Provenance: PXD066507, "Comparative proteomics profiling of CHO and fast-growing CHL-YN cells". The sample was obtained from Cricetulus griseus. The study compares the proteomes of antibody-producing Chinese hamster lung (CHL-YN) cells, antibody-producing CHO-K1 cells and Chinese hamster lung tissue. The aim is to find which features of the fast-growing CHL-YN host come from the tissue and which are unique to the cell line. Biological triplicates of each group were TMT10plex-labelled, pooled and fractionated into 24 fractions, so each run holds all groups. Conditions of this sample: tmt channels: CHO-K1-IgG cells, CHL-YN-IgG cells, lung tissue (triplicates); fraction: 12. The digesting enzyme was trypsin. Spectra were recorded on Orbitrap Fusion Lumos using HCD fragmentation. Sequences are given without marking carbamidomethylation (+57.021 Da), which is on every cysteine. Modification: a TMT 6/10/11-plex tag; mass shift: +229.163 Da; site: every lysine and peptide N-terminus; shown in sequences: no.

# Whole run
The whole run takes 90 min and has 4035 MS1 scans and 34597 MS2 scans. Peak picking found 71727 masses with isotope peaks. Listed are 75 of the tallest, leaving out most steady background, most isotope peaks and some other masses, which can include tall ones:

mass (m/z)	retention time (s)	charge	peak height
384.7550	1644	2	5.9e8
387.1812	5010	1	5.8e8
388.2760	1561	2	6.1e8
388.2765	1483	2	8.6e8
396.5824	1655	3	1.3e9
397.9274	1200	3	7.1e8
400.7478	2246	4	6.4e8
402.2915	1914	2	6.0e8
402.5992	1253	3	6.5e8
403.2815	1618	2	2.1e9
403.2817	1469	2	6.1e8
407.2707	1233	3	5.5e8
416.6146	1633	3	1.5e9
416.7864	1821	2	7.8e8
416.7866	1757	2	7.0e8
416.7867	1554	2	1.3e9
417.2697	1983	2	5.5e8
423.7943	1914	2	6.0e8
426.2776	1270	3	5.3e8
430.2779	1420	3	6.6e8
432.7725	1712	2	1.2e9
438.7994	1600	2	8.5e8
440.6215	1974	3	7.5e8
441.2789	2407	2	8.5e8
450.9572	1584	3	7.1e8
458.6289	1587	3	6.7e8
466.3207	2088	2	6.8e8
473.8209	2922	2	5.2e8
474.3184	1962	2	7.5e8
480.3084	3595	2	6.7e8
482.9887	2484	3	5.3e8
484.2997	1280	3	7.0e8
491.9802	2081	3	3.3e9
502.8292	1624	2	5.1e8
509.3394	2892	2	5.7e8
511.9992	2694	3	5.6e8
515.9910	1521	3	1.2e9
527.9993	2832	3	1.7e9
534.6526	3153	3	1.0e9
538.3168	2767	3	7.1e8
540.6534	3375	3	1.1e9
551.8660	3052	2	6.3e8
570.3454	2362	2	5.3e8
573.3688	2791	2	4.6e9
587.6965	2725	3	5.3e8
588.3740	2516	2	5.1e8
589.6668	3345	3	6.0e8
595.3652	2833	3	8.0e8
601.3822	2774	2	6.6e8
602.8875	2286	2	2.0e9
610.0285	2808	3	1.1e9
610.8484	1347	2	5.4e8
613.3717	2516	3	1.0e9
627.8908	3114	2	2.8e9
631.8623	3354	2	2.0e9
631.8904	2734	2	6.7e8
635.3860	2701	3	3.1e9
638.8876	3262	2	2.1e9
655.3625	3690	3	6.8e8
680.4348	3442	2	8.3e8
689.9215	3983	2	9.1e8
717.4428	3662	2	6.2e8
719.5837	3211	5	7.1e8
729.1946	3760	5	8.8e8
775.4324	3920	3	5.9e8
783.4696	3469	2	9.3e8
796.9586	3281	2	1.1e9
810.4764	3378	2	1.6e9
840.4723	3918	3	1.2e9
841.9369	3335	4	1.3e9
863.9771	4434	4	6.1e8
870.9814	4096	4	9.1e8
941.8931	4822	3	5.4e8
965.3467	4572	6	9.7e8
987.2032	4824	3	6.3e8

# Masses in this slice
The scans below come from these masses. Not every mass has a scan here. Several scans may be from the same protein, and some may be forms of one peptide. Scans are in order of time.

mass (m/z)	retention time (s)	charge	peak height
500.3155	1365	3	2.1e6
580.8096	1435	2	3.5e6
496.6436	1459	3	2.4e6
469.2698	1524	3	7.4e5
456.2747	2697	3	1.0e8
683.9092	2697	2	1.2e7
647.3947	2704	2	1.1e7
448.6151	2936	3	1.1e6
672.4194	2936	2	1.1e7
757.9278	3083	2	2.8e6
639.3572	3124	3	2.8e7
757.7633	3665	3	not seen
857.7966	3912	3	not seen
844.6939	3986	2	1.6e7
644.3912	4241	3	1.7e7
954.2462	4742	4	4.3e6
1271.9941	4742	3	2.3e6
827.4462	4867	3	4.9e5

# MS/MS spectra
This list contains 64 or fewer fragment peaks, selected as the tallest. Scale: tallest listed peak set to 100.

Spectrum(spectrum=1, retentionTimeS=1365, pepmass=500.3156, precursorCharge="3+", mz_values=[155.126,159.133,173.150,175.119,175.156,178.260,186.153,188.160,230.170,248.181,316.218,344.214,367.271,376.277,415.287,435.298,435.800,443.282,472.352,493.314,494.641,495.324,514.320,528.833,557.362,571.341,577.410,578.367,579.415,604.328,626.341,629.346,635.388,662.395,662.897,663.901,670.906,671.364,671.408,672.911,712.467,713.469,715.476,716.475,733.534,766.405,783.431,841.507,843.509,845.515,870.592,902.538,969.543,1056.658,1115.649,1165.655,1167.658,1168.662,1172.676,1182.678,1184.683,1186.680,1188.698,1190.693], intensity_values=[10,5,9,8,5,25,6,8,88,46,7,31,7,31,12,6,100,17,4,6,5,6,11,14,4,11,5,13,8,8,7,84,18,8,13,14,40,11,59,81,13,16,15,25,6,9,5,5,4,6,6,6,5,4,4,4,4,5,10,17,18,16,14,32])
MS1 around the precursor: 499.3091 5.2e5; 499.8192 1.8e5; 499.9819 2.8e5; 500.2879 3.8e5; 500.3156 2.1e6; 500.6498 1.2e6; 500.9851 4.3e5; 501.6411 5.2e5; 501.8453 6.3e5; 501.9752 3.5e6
Call: NVADHKK (0.99)
Protein: Histone deacetylase 2 (Hdac2, A0A9J7FE54)
Peak labels:
cleaved tag	230.170
a1	316.218
b1	344.214
y2++	367.271
y1	376.277
a2	415.287
y3++	435.800
b2	443.282
y4++	493.314
p-NH3+++	494.641
b3	514.320
y5++	528.833
y6++	578.367
b4	629.346
y2	733.534
b5	766.405
y3	870.592
y5	1056.658

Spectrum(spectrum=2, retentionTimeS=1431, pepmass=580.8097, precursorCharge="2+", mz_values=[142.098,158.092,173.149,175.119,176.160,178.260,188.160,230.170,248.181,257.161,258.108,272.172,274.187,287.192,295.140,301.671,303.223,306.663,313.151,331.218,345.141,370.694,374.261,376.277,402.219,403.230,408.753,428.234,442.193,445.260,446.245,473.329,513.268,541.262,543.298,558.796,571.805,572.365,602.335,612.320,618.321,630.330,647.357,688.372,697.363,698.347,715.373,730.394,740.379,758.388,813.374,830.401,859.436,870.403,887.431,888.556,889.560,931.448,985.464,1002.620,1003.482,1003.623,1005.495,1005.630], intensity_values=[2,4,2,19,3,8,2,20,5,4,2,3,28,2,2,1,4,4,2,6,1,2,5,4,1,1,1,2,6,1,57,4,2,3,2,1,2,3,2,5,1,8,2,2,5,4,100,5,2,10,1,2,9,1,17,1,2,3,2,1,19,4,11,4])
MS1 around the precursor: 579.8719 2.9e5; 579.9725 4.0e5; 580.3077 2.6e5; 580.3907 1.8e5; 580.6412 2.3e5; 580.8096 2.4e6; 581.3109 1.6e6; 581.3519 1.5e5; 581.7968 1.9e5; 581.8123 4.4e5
Call: TDPSQEVR (0.99)
Protein: Collagen alpha-1(VI) chain (Col6a1, A0A9J7F868)
Peak labels:
y1-NH3	158.092
y1	175.119
cleaved tag	230.170
y2-NH3	257.161
QE internal	258.108
y2	274.187
PSQ-H2O internal	295.140
a1	303.223
PSQ internal	313.151
b1	331.218
SQE internal	345.141
y3	403.230
b2-H2O	428.234
PSQE internal	442.193
b2	446.245
PSQEV internal	541.262
b3	543.298
p-H2O++	571.805
a4	602.335
b4-H2O	612.320
y5	618.321
b4	630.330
y6-H2O	697.363
y6-NH3	698.347
y6	715.373
a5	730.394
b5-H2O	740.379
b5	758.388
y7-NH3	813.374
y7	830.401
a6	859.436
b6-NH3	870.403
b6	887.431

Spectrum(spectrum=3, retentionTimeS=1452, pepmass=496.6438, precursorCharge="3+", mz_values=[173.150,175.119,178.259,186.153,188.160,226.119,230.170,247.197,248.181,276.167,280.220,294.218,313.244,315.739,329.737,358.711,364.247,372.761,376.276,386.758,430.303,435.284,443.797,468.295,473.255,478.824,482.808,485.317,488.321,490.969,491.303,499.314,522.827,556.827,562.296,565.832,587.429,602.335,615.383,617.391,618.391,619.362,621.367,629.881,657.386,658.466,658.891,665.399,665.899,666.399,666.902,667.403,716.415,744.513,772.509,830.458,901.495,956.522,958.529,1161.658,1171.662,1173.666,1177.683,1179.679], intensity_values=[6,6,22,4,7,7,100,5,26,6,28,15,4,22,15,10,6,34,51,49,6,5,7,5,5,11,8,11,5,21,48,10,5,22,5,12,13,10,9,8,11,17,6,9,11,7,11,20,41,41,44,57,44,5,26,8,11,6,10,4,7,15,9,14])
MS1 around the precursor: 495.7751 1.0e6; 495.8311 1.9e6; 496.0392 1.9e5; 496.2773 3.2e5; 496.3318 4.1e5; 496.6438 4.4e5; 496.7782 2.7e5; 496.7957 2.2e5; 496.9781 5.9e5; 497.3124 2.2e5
Call: KANPQDK (0.99)
Protein: ARF GTPase-activating protein GIT2 isoform X11 (Git2, A0A9J7FYN1)
Peak labels:
cleaved tag	230.170
b1++	294.218
b2++	329.737
y4++	358.711
y1	376.276
b3++	386.758
b4++	435.284
p-NH3+++	490.969
y2	491.303
b5++	499.314
b6++	556.827
b1	587.429
y3-NH3	602.335
y3	619.362
b2	658.466
y4	716.415
a3	744.513
b3	772.509
y5	830.458
y6	901.495

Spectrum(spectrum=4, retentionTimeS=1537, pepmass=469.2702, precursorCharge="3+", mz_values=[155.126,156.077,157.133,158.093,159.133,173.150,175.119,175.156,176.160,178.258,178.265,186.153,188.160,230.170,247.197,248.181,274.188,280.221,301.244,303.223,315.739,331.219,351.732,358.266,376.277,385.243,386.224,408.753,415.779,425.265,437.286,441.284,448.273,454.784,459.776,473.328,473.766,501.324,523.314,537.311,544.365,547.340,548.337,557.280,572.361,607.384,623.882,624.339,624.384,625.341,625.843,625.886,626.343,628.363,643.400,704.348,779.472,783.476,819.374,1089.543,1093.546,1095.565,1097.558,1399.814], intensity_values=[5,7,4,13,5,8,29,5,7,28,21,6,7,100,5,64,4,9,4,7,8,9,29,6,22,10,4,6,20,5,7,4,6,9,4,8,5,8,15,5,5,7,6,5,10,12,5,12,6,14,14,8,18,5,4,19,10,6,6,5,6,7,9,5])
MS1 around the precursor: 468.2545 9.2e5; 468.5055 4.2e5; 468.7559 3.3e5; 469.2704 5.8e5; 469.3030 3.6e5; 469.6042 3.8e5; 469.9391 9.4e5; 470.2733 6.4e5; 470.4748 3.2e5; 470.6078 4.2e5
Call: KDFSHTGR (0.99)
Protein: DNA replication licensing factor MCM4 (Mcm4, G3I2I1)
Peak labels:
y1-NH3	158.093
y1	175.119
cleaved tag	230.170
b2++	351.732
b3++	425.265
b4-H2O++	459.776
b5++	537.311
y5	557.280
y6	704.348
y7	819.374

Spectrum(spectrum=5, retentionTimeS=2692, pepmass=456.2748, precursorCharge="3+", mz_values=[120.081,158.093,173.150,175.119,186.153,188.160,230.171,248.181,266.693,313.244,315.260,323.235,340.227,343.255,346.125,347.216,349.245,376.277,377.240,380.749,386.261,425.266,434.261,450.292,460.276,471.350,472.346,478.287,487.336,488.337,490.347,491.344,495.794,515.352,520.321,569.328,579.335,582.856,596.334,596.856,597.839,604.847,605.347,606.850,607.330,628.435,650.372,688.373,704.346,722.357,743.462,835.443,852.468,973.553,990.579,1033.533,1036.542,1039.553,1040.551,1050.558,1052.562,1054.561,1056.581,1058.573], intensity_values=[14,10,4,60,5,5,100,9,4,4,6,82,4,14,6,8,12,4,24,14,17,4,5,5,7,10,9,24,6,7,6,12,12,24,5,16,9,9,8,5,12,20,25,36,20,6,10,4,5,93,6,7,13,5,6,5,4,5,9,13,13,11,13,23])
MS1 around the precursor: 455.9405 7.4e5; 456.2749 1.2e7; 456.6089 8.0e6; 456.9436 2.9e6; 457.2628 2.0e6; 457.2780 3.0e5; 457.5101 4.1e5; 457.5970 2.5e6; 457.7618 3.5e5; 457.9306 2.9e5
Call: FTEDLKR (0.99)
Protein: Sodium/potassium-transporting ATPase subunit beta (Atp1b3, A0A8C2M508)
Peak labels:
immonium F	120.081
y1-NH3	158.093
y1	175.119
cleaved tag	230.171
y2++	266.693
y3++	323.235
TED internal	346.125
a1	349.245
b1	377.240
y4++	380.749
a2	450.292
b2-H2O	460.276
LK internal	471.350
b2	478.287
y6++	495.794
y2-NH3	515.352
a3	579.335
b6++	596.856
b3	607.330
y3-NH3	628.435
b4-H2O	704.346
b4	722.357
y4-NH3	743.462
b5	835.443
y6-NH3	973.553
y6	990.579

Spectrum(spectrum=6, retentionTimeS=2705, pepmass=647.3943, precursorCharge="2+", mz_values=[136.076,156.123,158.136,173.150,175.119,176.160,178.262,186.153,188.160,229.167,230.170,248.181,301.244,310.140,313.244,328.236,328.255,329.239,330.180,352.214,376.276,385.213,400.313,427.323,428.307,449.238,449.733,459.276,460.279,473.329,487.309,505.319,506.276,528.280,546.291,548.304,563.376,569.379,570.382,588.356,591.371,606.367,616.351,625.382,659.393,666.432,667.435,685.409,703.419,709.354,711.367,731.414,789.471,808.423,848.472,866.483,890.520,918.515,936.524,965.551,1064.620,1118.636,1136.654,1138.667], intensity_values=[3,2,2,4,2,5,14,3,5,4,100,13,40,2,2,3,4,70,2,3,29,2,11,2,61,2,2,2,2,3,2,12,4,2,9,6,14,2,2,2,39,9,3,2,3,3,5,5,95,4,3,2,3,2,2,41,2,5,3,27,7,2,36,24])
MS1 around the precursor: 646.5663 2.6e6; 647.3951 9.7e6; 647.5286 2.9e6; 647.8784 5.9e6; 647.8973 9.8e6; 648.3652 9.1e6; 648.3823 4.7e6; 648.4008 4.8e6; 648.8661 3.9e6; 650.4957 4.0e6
Call: VVYPTEK (0.99)
Protein: LIM zinc-binding domain-containing Nebulette isoform X2 (Nebulette, A0A9J7JVT0)
Peak labels:
immonium Y	136.076
cleaved tag	230.170
a1	301.244
b1	329.239
y4++	352.214
y1	376.276
a2	400.313
b2	428.307
y2-H2O	487.309
y2	505.319
a3	563.376
y3-H2O	588.356
b3	591.371
y3	606.367
y4-H2O	685.409
y4	703.419
b5	789.471
y5-H2O	848.472
y5	866.483
a6	890.520
b6	918.515
y6	965.551

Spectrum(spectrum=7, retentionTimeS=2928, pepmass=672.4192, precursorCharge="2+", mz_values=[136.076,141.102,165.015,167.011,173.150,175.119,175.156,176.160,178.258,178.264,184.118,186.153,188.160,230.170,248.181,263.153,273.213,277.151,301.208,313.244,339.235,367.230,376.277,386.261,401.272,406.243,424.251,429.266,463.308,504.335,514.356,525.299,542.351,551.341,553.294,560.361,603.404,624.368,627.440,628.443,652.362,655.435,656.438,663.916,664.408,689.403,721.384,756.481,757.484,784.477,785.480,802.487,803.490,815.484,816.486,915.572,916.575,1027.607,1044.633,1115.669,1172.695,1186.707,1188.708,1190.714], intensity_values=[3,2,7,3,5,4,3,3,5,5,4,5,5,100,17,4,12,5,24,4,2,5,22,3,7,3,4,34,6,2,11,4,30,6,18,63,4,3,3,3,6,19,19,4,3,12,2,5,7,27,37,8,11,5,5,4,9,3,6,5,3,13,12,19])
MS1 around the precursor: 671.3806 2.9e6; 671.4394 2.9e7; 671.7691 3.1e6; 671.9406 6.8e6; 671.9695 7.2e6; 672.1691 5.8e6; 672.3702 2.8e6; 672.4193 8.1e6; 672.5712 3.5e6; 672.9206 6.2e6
Call: AQLLEPSK (0.99)
Protein: Developmentally-regulated GTP-binding protein 2 (Drg2, G3GVH4)
Peak labels:
cleaved tag	230.170
a1	273.213
b1	301.208
y1	376.277
a2	401.272
b2	429.266
y2	463.308
a3	514.356
b3	542.351
y3	560.361
a4	627.440
b4	655.435
y4	689.403
a5	756.481
b5	784.477
y5	802.487
y6	915.572

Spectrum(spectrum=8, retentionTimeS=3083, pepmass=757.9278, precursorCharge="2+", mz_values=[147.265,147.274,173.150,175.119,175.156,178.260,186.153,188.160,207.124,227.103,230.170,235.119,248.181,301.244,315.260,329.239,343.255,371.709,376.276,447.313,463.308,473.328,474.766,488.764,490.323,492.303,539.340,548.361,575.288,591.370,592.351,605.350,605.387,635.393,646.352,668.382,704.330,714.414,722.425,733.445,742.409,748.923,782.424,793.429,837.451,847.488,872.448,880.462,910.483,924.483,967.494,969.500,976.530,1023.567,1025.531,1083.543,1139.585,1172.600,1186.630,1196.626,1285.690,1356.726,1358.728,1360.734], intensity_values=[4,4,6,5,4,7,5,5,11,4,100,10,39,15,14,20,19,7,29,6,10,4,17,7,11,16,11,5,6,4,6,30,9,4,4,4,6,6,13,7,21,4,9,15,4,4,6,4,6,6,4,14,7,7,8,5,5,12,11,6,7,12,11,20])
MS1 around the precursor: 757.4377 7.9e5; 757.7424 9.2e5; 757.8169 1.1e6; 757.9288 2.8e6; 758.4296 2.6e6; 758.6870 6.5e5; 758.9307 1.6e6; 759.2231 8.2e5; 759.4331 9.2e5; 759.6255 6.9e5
Call: LFTSDSSTAK (0.99)
Protein: Cell division cycle protein 27 homolog (Cdc27, A0A8C2QGW7)
Peak labels:
cleaved tag	230.170
a1	315.260
b1	343.255
y1	376.276
y2	447.313
b2	490.323
y3	548.361
b3	591.370
y4	635.393
y5	722.425
p-H2O++	748.923
b5	793.429
y6	837.451
b6	880.462
y7	924.483
b7	967.494
y8	1025.531
b9	1139.585
y9	1172.600
Looks chimeric with: VYLQNEYK [z=2] - b2 492.303, y2 539.340, b3 605.387, y3 668.382, b4 733.445, y4 782.424, b5 847.488, y5 910.483, b6 976.530, y6 1023.567, y7 1186.630

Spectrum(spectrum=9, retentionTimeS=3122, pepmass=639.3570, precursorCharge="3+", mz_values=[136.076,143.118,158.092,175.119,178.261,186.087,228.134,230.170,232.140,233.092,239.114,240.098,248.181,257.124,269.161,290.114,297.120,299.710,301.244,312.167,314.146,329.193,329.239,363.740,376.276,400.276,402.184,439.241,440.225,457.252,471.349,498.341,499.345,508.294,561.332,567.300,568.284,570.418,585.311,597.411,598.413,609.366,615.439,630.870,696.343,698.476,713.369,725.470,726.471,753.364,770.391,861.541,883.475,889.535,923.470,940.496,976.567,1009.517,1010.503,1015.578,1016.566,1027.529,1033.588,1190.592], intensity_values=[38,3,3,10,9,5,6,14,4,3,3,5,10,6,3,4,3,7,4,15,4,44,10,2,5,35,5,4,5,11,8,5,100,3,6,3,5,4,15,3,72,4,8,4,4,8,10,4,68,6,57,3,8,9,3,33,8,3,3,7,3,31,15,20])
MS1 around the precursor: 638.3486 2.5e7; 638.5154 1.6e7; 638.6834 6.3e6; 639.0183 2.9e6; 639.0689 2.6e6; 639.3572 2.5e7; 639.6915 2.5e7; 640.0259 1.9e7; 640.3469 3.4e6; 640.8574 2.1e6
Call: VAVVQYSGLGQQQPGR (0.99)
Protein: Collagen alpha-1(VI) chain (Col6a1, A0A9J7F868)
Peak labels:
immonium Y	136.076
y1-NH3	158.092
y1	175.119
GQ internal	186.087
VQ internal	228.134
cleaved tag	230.170
y2	232.140
QQ internal	257.124
a1	301.244
y3-NH3	312.167
GQQ internal	314.146
y3	329.193
b1	329.239
b2	400.276
y4-H2O	439.241
y4-NH3	440.225
y4	457.252
a3	471.349
b3	499.345
y5-NH3	568.284
a4	570.418
y5	585.311
b4	598.413
y6-NH3	696.343
a5	698.476
y6	713.369
b5	726.471
y7-NH3	753.364
y7	770.391
a6	861.541
y8	883.475
b6	889.535
y9-NH3	923.470
y9	940.496
b7	976.567
y10-H2O	1009.517
y10-NH3	1010.503
b8-H2O	1015.578
b8-NH3	1016.566
y10	1027.529
b8	1033.588
y11	1190.592

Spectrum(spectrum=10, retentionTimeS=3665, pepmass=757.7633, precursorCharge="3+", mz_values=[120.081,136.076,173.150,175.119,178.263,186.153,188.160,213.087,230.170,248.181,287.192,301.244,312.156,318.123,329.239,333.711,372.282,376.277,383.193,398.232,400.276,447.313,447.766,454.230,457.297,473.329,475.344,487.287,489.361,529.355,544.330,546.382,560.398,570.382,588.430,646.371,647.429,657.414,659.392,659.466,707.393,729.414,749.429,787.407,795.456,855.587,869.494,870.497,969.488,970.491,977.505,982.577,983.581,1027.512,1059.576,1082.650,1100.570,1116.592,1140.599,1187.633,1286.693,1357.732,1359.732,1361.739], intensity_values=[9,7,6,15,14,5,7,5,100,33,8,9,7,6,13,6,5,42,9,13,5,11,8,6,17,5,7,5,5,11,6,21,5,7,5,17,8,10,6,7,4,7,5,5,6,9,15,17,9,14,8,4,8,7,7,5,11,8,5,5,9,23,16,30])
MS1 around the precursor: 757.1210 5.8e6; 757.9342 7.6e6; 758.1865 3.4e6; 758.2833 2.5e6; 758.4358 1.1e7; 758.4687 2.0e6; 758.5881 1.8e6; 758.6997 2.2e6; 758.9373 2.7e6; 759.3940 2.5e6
Call: SVLHEVMEQQTLSIAK (0.98)
Protein: DNA replication licensing factor MCM4 (Mcm4, G3I2I1)
Peak labels:
cleaved tag	230.170
b4++	333.711
y1	376.277
b5++	398.232
y2	447.313
b6++	447.766
b3	529.355
y3	560.398
y4	647.429
b5	795.456

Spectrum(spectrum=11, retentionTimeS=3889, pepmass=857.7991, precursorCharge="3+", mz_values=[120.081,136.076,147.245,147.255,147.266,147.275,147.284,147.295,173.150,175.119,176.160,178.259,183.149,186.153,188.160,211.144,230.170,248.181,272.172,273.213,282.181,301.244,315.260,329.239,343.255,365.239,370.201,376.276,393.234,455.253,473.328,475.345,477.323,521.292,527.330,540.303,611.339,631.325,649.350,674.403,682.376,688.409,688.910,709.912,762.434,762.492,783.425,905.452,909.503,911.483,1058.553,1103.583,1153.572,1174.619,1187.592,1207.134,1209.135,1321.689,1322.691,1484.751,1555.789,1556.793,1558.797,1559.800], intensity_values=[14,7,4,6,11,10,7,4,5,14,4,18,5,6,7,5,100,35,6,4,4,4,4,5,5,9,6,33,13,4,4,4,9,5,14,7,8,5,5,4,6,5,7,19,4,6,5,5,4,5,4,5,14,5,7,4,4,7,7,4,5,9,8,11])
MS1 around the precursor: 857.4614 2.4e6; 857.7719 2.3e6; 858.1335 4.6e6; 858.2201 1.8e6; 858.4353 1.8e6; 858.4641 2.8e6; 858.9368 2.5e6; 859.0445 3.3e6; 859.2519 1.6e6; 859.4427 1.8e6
Call: YQQLFEDIRGQSDTAITK (0.99)
Protein: DNA replication licensing factor MCM4 (Mcm4, G3I2I1)
Peak labels:
immonium F	120.081
immonium Y	136.076
cleaved tag	230.170
a1	365.239
y1	376.276
b1	393.234
y2	477.323
b2	521.292
b3	649.350
y11++	709.912
b4	762.434
y5	762.492
b13++	905.452
b5	909.503
b7	1153.572

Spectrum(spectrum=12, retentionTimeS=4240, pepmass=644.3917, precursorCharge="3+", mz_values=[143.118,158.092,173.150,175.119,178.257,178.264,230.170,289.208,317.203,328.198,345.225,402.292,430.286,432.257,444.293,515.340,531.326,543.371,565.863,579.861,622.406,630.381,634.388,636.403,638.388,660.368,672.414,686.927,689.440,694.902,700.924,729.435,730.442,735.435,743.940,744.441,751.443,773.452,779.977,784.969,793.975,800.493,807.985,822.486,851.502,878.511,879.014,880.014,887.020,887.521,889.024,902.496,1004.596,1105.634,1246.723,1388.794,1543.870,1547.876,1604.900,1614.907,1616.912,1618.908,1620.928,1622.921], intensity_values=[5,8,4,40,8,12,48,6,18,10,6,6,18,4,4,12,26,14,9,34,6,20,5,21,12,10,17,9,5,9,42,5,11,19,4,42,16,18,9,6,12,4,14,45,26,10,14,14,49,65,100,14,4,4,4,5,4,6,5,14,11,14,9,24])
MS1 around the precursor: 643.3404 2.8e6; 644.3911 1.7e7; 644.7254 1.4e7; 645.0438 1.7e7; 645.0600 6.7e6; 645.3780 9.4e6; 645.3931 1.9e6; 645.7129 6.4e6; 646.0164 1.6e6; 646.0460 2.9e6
Call: SLLEKELESVGIR (0.99)
Protein: Developmentally-regulated GTP-binding protein 2 (Drg2, G3GVH4)
Peak labels:
y1-NH3	158.092
y1	175.119
cleaved tag	230.170
a1	289.208
b1	317.203
y3-NH3	328.198
y3	345.225
a2	402.292
b2	430.286
y4	444.293
b5++	515.340
y5	531.326
b3	543.371
b6++	579.861
y9++	630.381
b7++	636.403
p-H2O+++	638.388
y6	660.368
b4	672.414
y10++	694.902
b8++	700.924
LEKE internal	729.435
b9-H2O++	735.435
b9++	744.441
y11++	751.443
y7	773.452
b10-H2O++	784.969
b10++	793.975
y12++	807.985
b11++	822.486
y8	902.496
y10	1388.794

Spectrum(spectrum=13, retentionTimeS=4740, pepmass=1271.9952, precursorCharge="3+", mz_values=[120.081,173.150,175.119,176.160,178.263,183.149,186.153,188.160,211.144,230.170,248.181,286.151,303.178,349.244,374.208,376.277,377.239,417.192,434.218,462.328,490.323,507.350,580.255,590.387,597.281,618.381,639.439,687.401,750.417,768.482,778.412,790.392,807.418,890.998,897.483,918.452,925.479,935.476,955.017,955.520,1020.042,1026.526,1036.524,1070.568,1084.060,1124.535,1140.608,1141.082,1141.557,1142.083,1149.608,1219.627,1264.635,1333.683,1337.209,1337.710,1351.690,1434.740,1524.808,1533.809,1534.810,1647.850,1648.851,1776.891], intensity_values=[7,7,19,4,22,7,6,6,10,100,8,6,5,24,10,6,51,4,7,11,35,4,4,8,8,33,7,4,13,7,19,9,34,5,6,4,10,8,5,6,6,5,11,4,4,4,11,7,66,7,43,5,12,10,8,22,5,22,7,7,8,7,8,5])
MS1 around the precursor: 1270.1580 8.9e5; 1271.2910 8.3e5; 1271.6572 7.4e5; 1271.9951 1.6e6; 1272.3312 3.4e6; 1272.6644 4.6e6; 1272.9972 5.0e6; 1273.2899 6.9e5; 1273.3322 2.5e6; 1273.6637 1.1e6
Call: FLQCFTDPLAKEEENVGIDITQPLYMQR (0.99)
Protein: DNA replication licensing factor MCM4 (Mcm4, G3I2I1)
Peak labels:
immonium F	120.081
y1	175.119
PL-CO internal	183.149
PL internal	211.144
cleaved tag	230.170
y2-NH3	286.151
y2	303.178
a1	349.244
PLY internal	374.208
b1	377.239
y3-NH3	417.192
y3	434.218
a2	462.328
b2	490.323
y4-NH3	580.255
a3	590.387
y4	597.281
b3	618.381
PLAK internal	639.439
a4	750.417
PLAKE internal	768.482
b4	778.412
y6-NH3	790.392
y6	807.418
a5	897.483
y7-NH3	918.452
b5	925.479
y7	935.476
b12++	955.017
b12++ isotope	955.520
b6	1026.526
y8	1036.524
b14++	1084.060
b7-NH3	1124.535
b15++	1141.082
b7	1141.557
y9	1149.608
y10	1264.635
b9-H2O	1333.683
y21++	1337.209
y21++ isotope	1337.710
b9	1351.690
y12	1434.740
y13	1533.809
y13 isotope	1534.810
y14	1647.850
y14 isotope	1648.851
y15	1776.891

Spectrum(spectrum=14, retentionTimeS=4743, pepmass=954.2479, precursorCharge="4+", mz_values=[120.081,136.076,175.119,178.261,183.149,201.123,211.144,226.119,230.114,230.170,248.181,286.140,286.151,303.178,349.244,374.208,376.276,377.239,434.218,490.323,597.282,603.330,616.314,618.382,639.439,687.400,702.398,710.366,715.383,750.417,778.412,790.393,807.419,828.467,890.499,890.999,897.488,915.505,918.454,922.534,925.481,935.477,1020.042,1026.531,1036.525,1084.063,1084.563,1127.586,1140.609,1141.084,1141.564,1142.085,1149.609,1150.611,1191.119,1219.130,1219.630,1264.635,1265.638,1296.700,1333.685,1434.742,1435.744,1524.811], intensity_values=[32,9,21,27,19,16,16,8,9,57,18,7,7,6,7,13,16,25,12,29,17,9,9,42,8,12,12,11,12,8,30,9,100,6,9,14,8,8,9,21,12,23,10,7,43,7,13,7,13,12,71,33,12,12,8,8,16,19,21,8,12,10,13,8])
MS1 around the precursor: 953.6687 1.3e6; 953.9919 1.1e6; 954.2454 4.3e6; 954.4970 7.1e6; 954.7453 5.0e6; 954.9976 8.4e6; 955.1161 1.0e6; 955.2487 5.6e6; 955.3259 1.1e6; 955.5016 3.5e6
Same neutral mass as scan 13, in a different charge state and at about the same time. Shared peaks include scan 13's y3, y4, y6, y7, y8, y9, y10 and y12.
Call: FLQCFTDPLAKEEENVGIDITQPLYMQR (0.99)
Protein: DNA replication licensing factor MCM4 (Mcm4, G3I2I1)
Peak labels:
immonium F	120.081
immonium Y	136.076
y1	175.119
PL-CO internal	183.149
PL internal	211.144
QP internal	226.119
TQ internal	230.114
cleaved tag	230.170
GID internal	286.140
y2-NH3	286.151
y2	303.178
a1	349.244
PLY internal	374.208
b1	377.239
y3	434.218
b2	490.323
y4	597.282
b3	618.382
PLAK internal	639.439
y5	710.366
a4	750.417
b4	778.412
y6-NH3	790.393
y6	807.419
b11++	890.499
b11++ isotope	890.999
a5	897.488
y7-NH3	918.454
b5	925.481
y7	935.477
b6	1026.531
y8	1036.525
b14++	1084.063
b14++ isotope	1084.563
b15++	1141.084
b7	1141.564
y9	1149.609
y9 isotope	1150.611
b17++	1219.130
b17++ isotope	1219.630
y10	1264.635
y10 isotope	1265.638
b9-H2O	1333.685
y12	1434.742
y12 isotope	1435.744

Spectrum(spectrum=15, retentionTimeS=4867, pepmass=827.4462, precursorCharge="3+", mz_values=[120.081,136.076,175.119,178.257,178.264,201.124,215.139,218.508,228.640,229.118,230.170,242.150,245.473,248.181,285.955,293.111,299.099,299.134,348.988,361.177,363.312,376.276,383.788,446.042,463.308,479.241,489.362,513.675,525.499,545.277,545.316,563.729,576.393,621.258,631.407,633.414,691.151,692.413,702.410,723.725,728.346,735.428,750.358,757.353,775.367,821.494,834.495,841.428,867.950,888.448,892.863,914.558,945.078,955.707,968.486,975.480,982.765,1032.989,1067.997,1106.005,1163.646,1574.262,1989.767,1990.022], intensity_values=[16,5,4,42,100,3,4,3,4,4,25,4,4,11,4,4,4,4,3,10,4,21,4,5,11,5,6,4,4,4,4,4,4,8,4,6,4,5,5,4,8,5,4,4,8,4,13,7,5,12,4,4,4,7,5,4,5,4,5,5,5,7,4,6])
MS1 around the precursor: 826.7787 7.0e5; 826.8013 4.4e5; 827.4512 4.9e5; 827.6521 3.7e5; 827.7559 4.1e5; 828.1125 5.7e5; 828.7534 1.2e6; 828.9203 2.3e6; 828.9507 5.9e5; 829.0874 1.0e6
Call: DAEETISQTIDTIVDMIK (0.99)
Protein: Collagen alpha-1(VI) chain (Col6a1, A0A9J7F868)
Peak labels:
cleaved tag	230.170
y1	376.276
y2	489.362
b3	545.277
y4	735.428
b5-H2O	757.353
b5	775.367
y5	834.495
b6	888.448
b7	975.480
y8	1163.646

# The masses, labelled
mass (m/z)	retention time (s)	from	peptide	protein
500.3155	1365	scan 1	NVADHKK	Hdac2
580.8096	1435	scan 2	TDPSQEVR	Col6a1
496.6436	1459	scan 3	KANPQDK	Git2
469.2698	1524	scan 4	KDFSHTGR	Mcm4
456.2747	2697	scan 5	FTEDLKR	Atp1b3
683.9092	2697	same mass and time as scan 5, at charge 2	FTEDLKR	Atp1b3
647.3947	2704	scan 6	VVYPTEK	Nebulette
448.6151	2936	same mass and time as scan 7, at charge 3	AQLLEPSK	Drg2
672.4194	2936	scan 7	AQLLEPSK	Drg2
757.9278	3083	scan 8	LFTSDSSTAK	Cdc27
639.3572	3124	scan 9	VAVVQYSGLGQQQPGR	Col6a1
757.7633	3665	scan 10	SVLHEVMEQQTLSIAK	Mcm4
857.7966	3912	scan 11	YQQLFEDIRGQSDTAITK	Mcm4
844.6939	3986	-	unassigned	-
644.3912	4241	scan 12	SLLEKELESVGIR	Drg2
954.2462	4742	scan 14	FLQCFTDPLAKEEENVGIDITQPLYMQR	Mcm4
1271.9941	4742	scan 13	FLQCFTDPLAKEEENVGIDITQPLYMQR	Mcm4
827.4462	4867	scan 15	DAEETISQTIDTIVDMIK	Col6a1

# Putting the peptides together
- Scans 2, 9 and 15: 3 peptides of Collagen alpha-1(VI) chain (Col6a1, A0A9J7F868). These scans cover residues 231-248 and 872-895 of its 1035 residues.
- Scans 4, 10, 11, 13 and 14: 4 peptides of DNA replication licensing factor MCM4 (Mcm4, G3I2I1). These scans cover residues 168-195, 489-496, 584-599 and 819-836 of its 862 residues.
- Scans 7 and 12: 2 peptides of Developmentally-regulated GTP-binding protein 2 (Drg2, G3GVH4). These scans cover residues 39-46 and 157-169 of its 364 residues.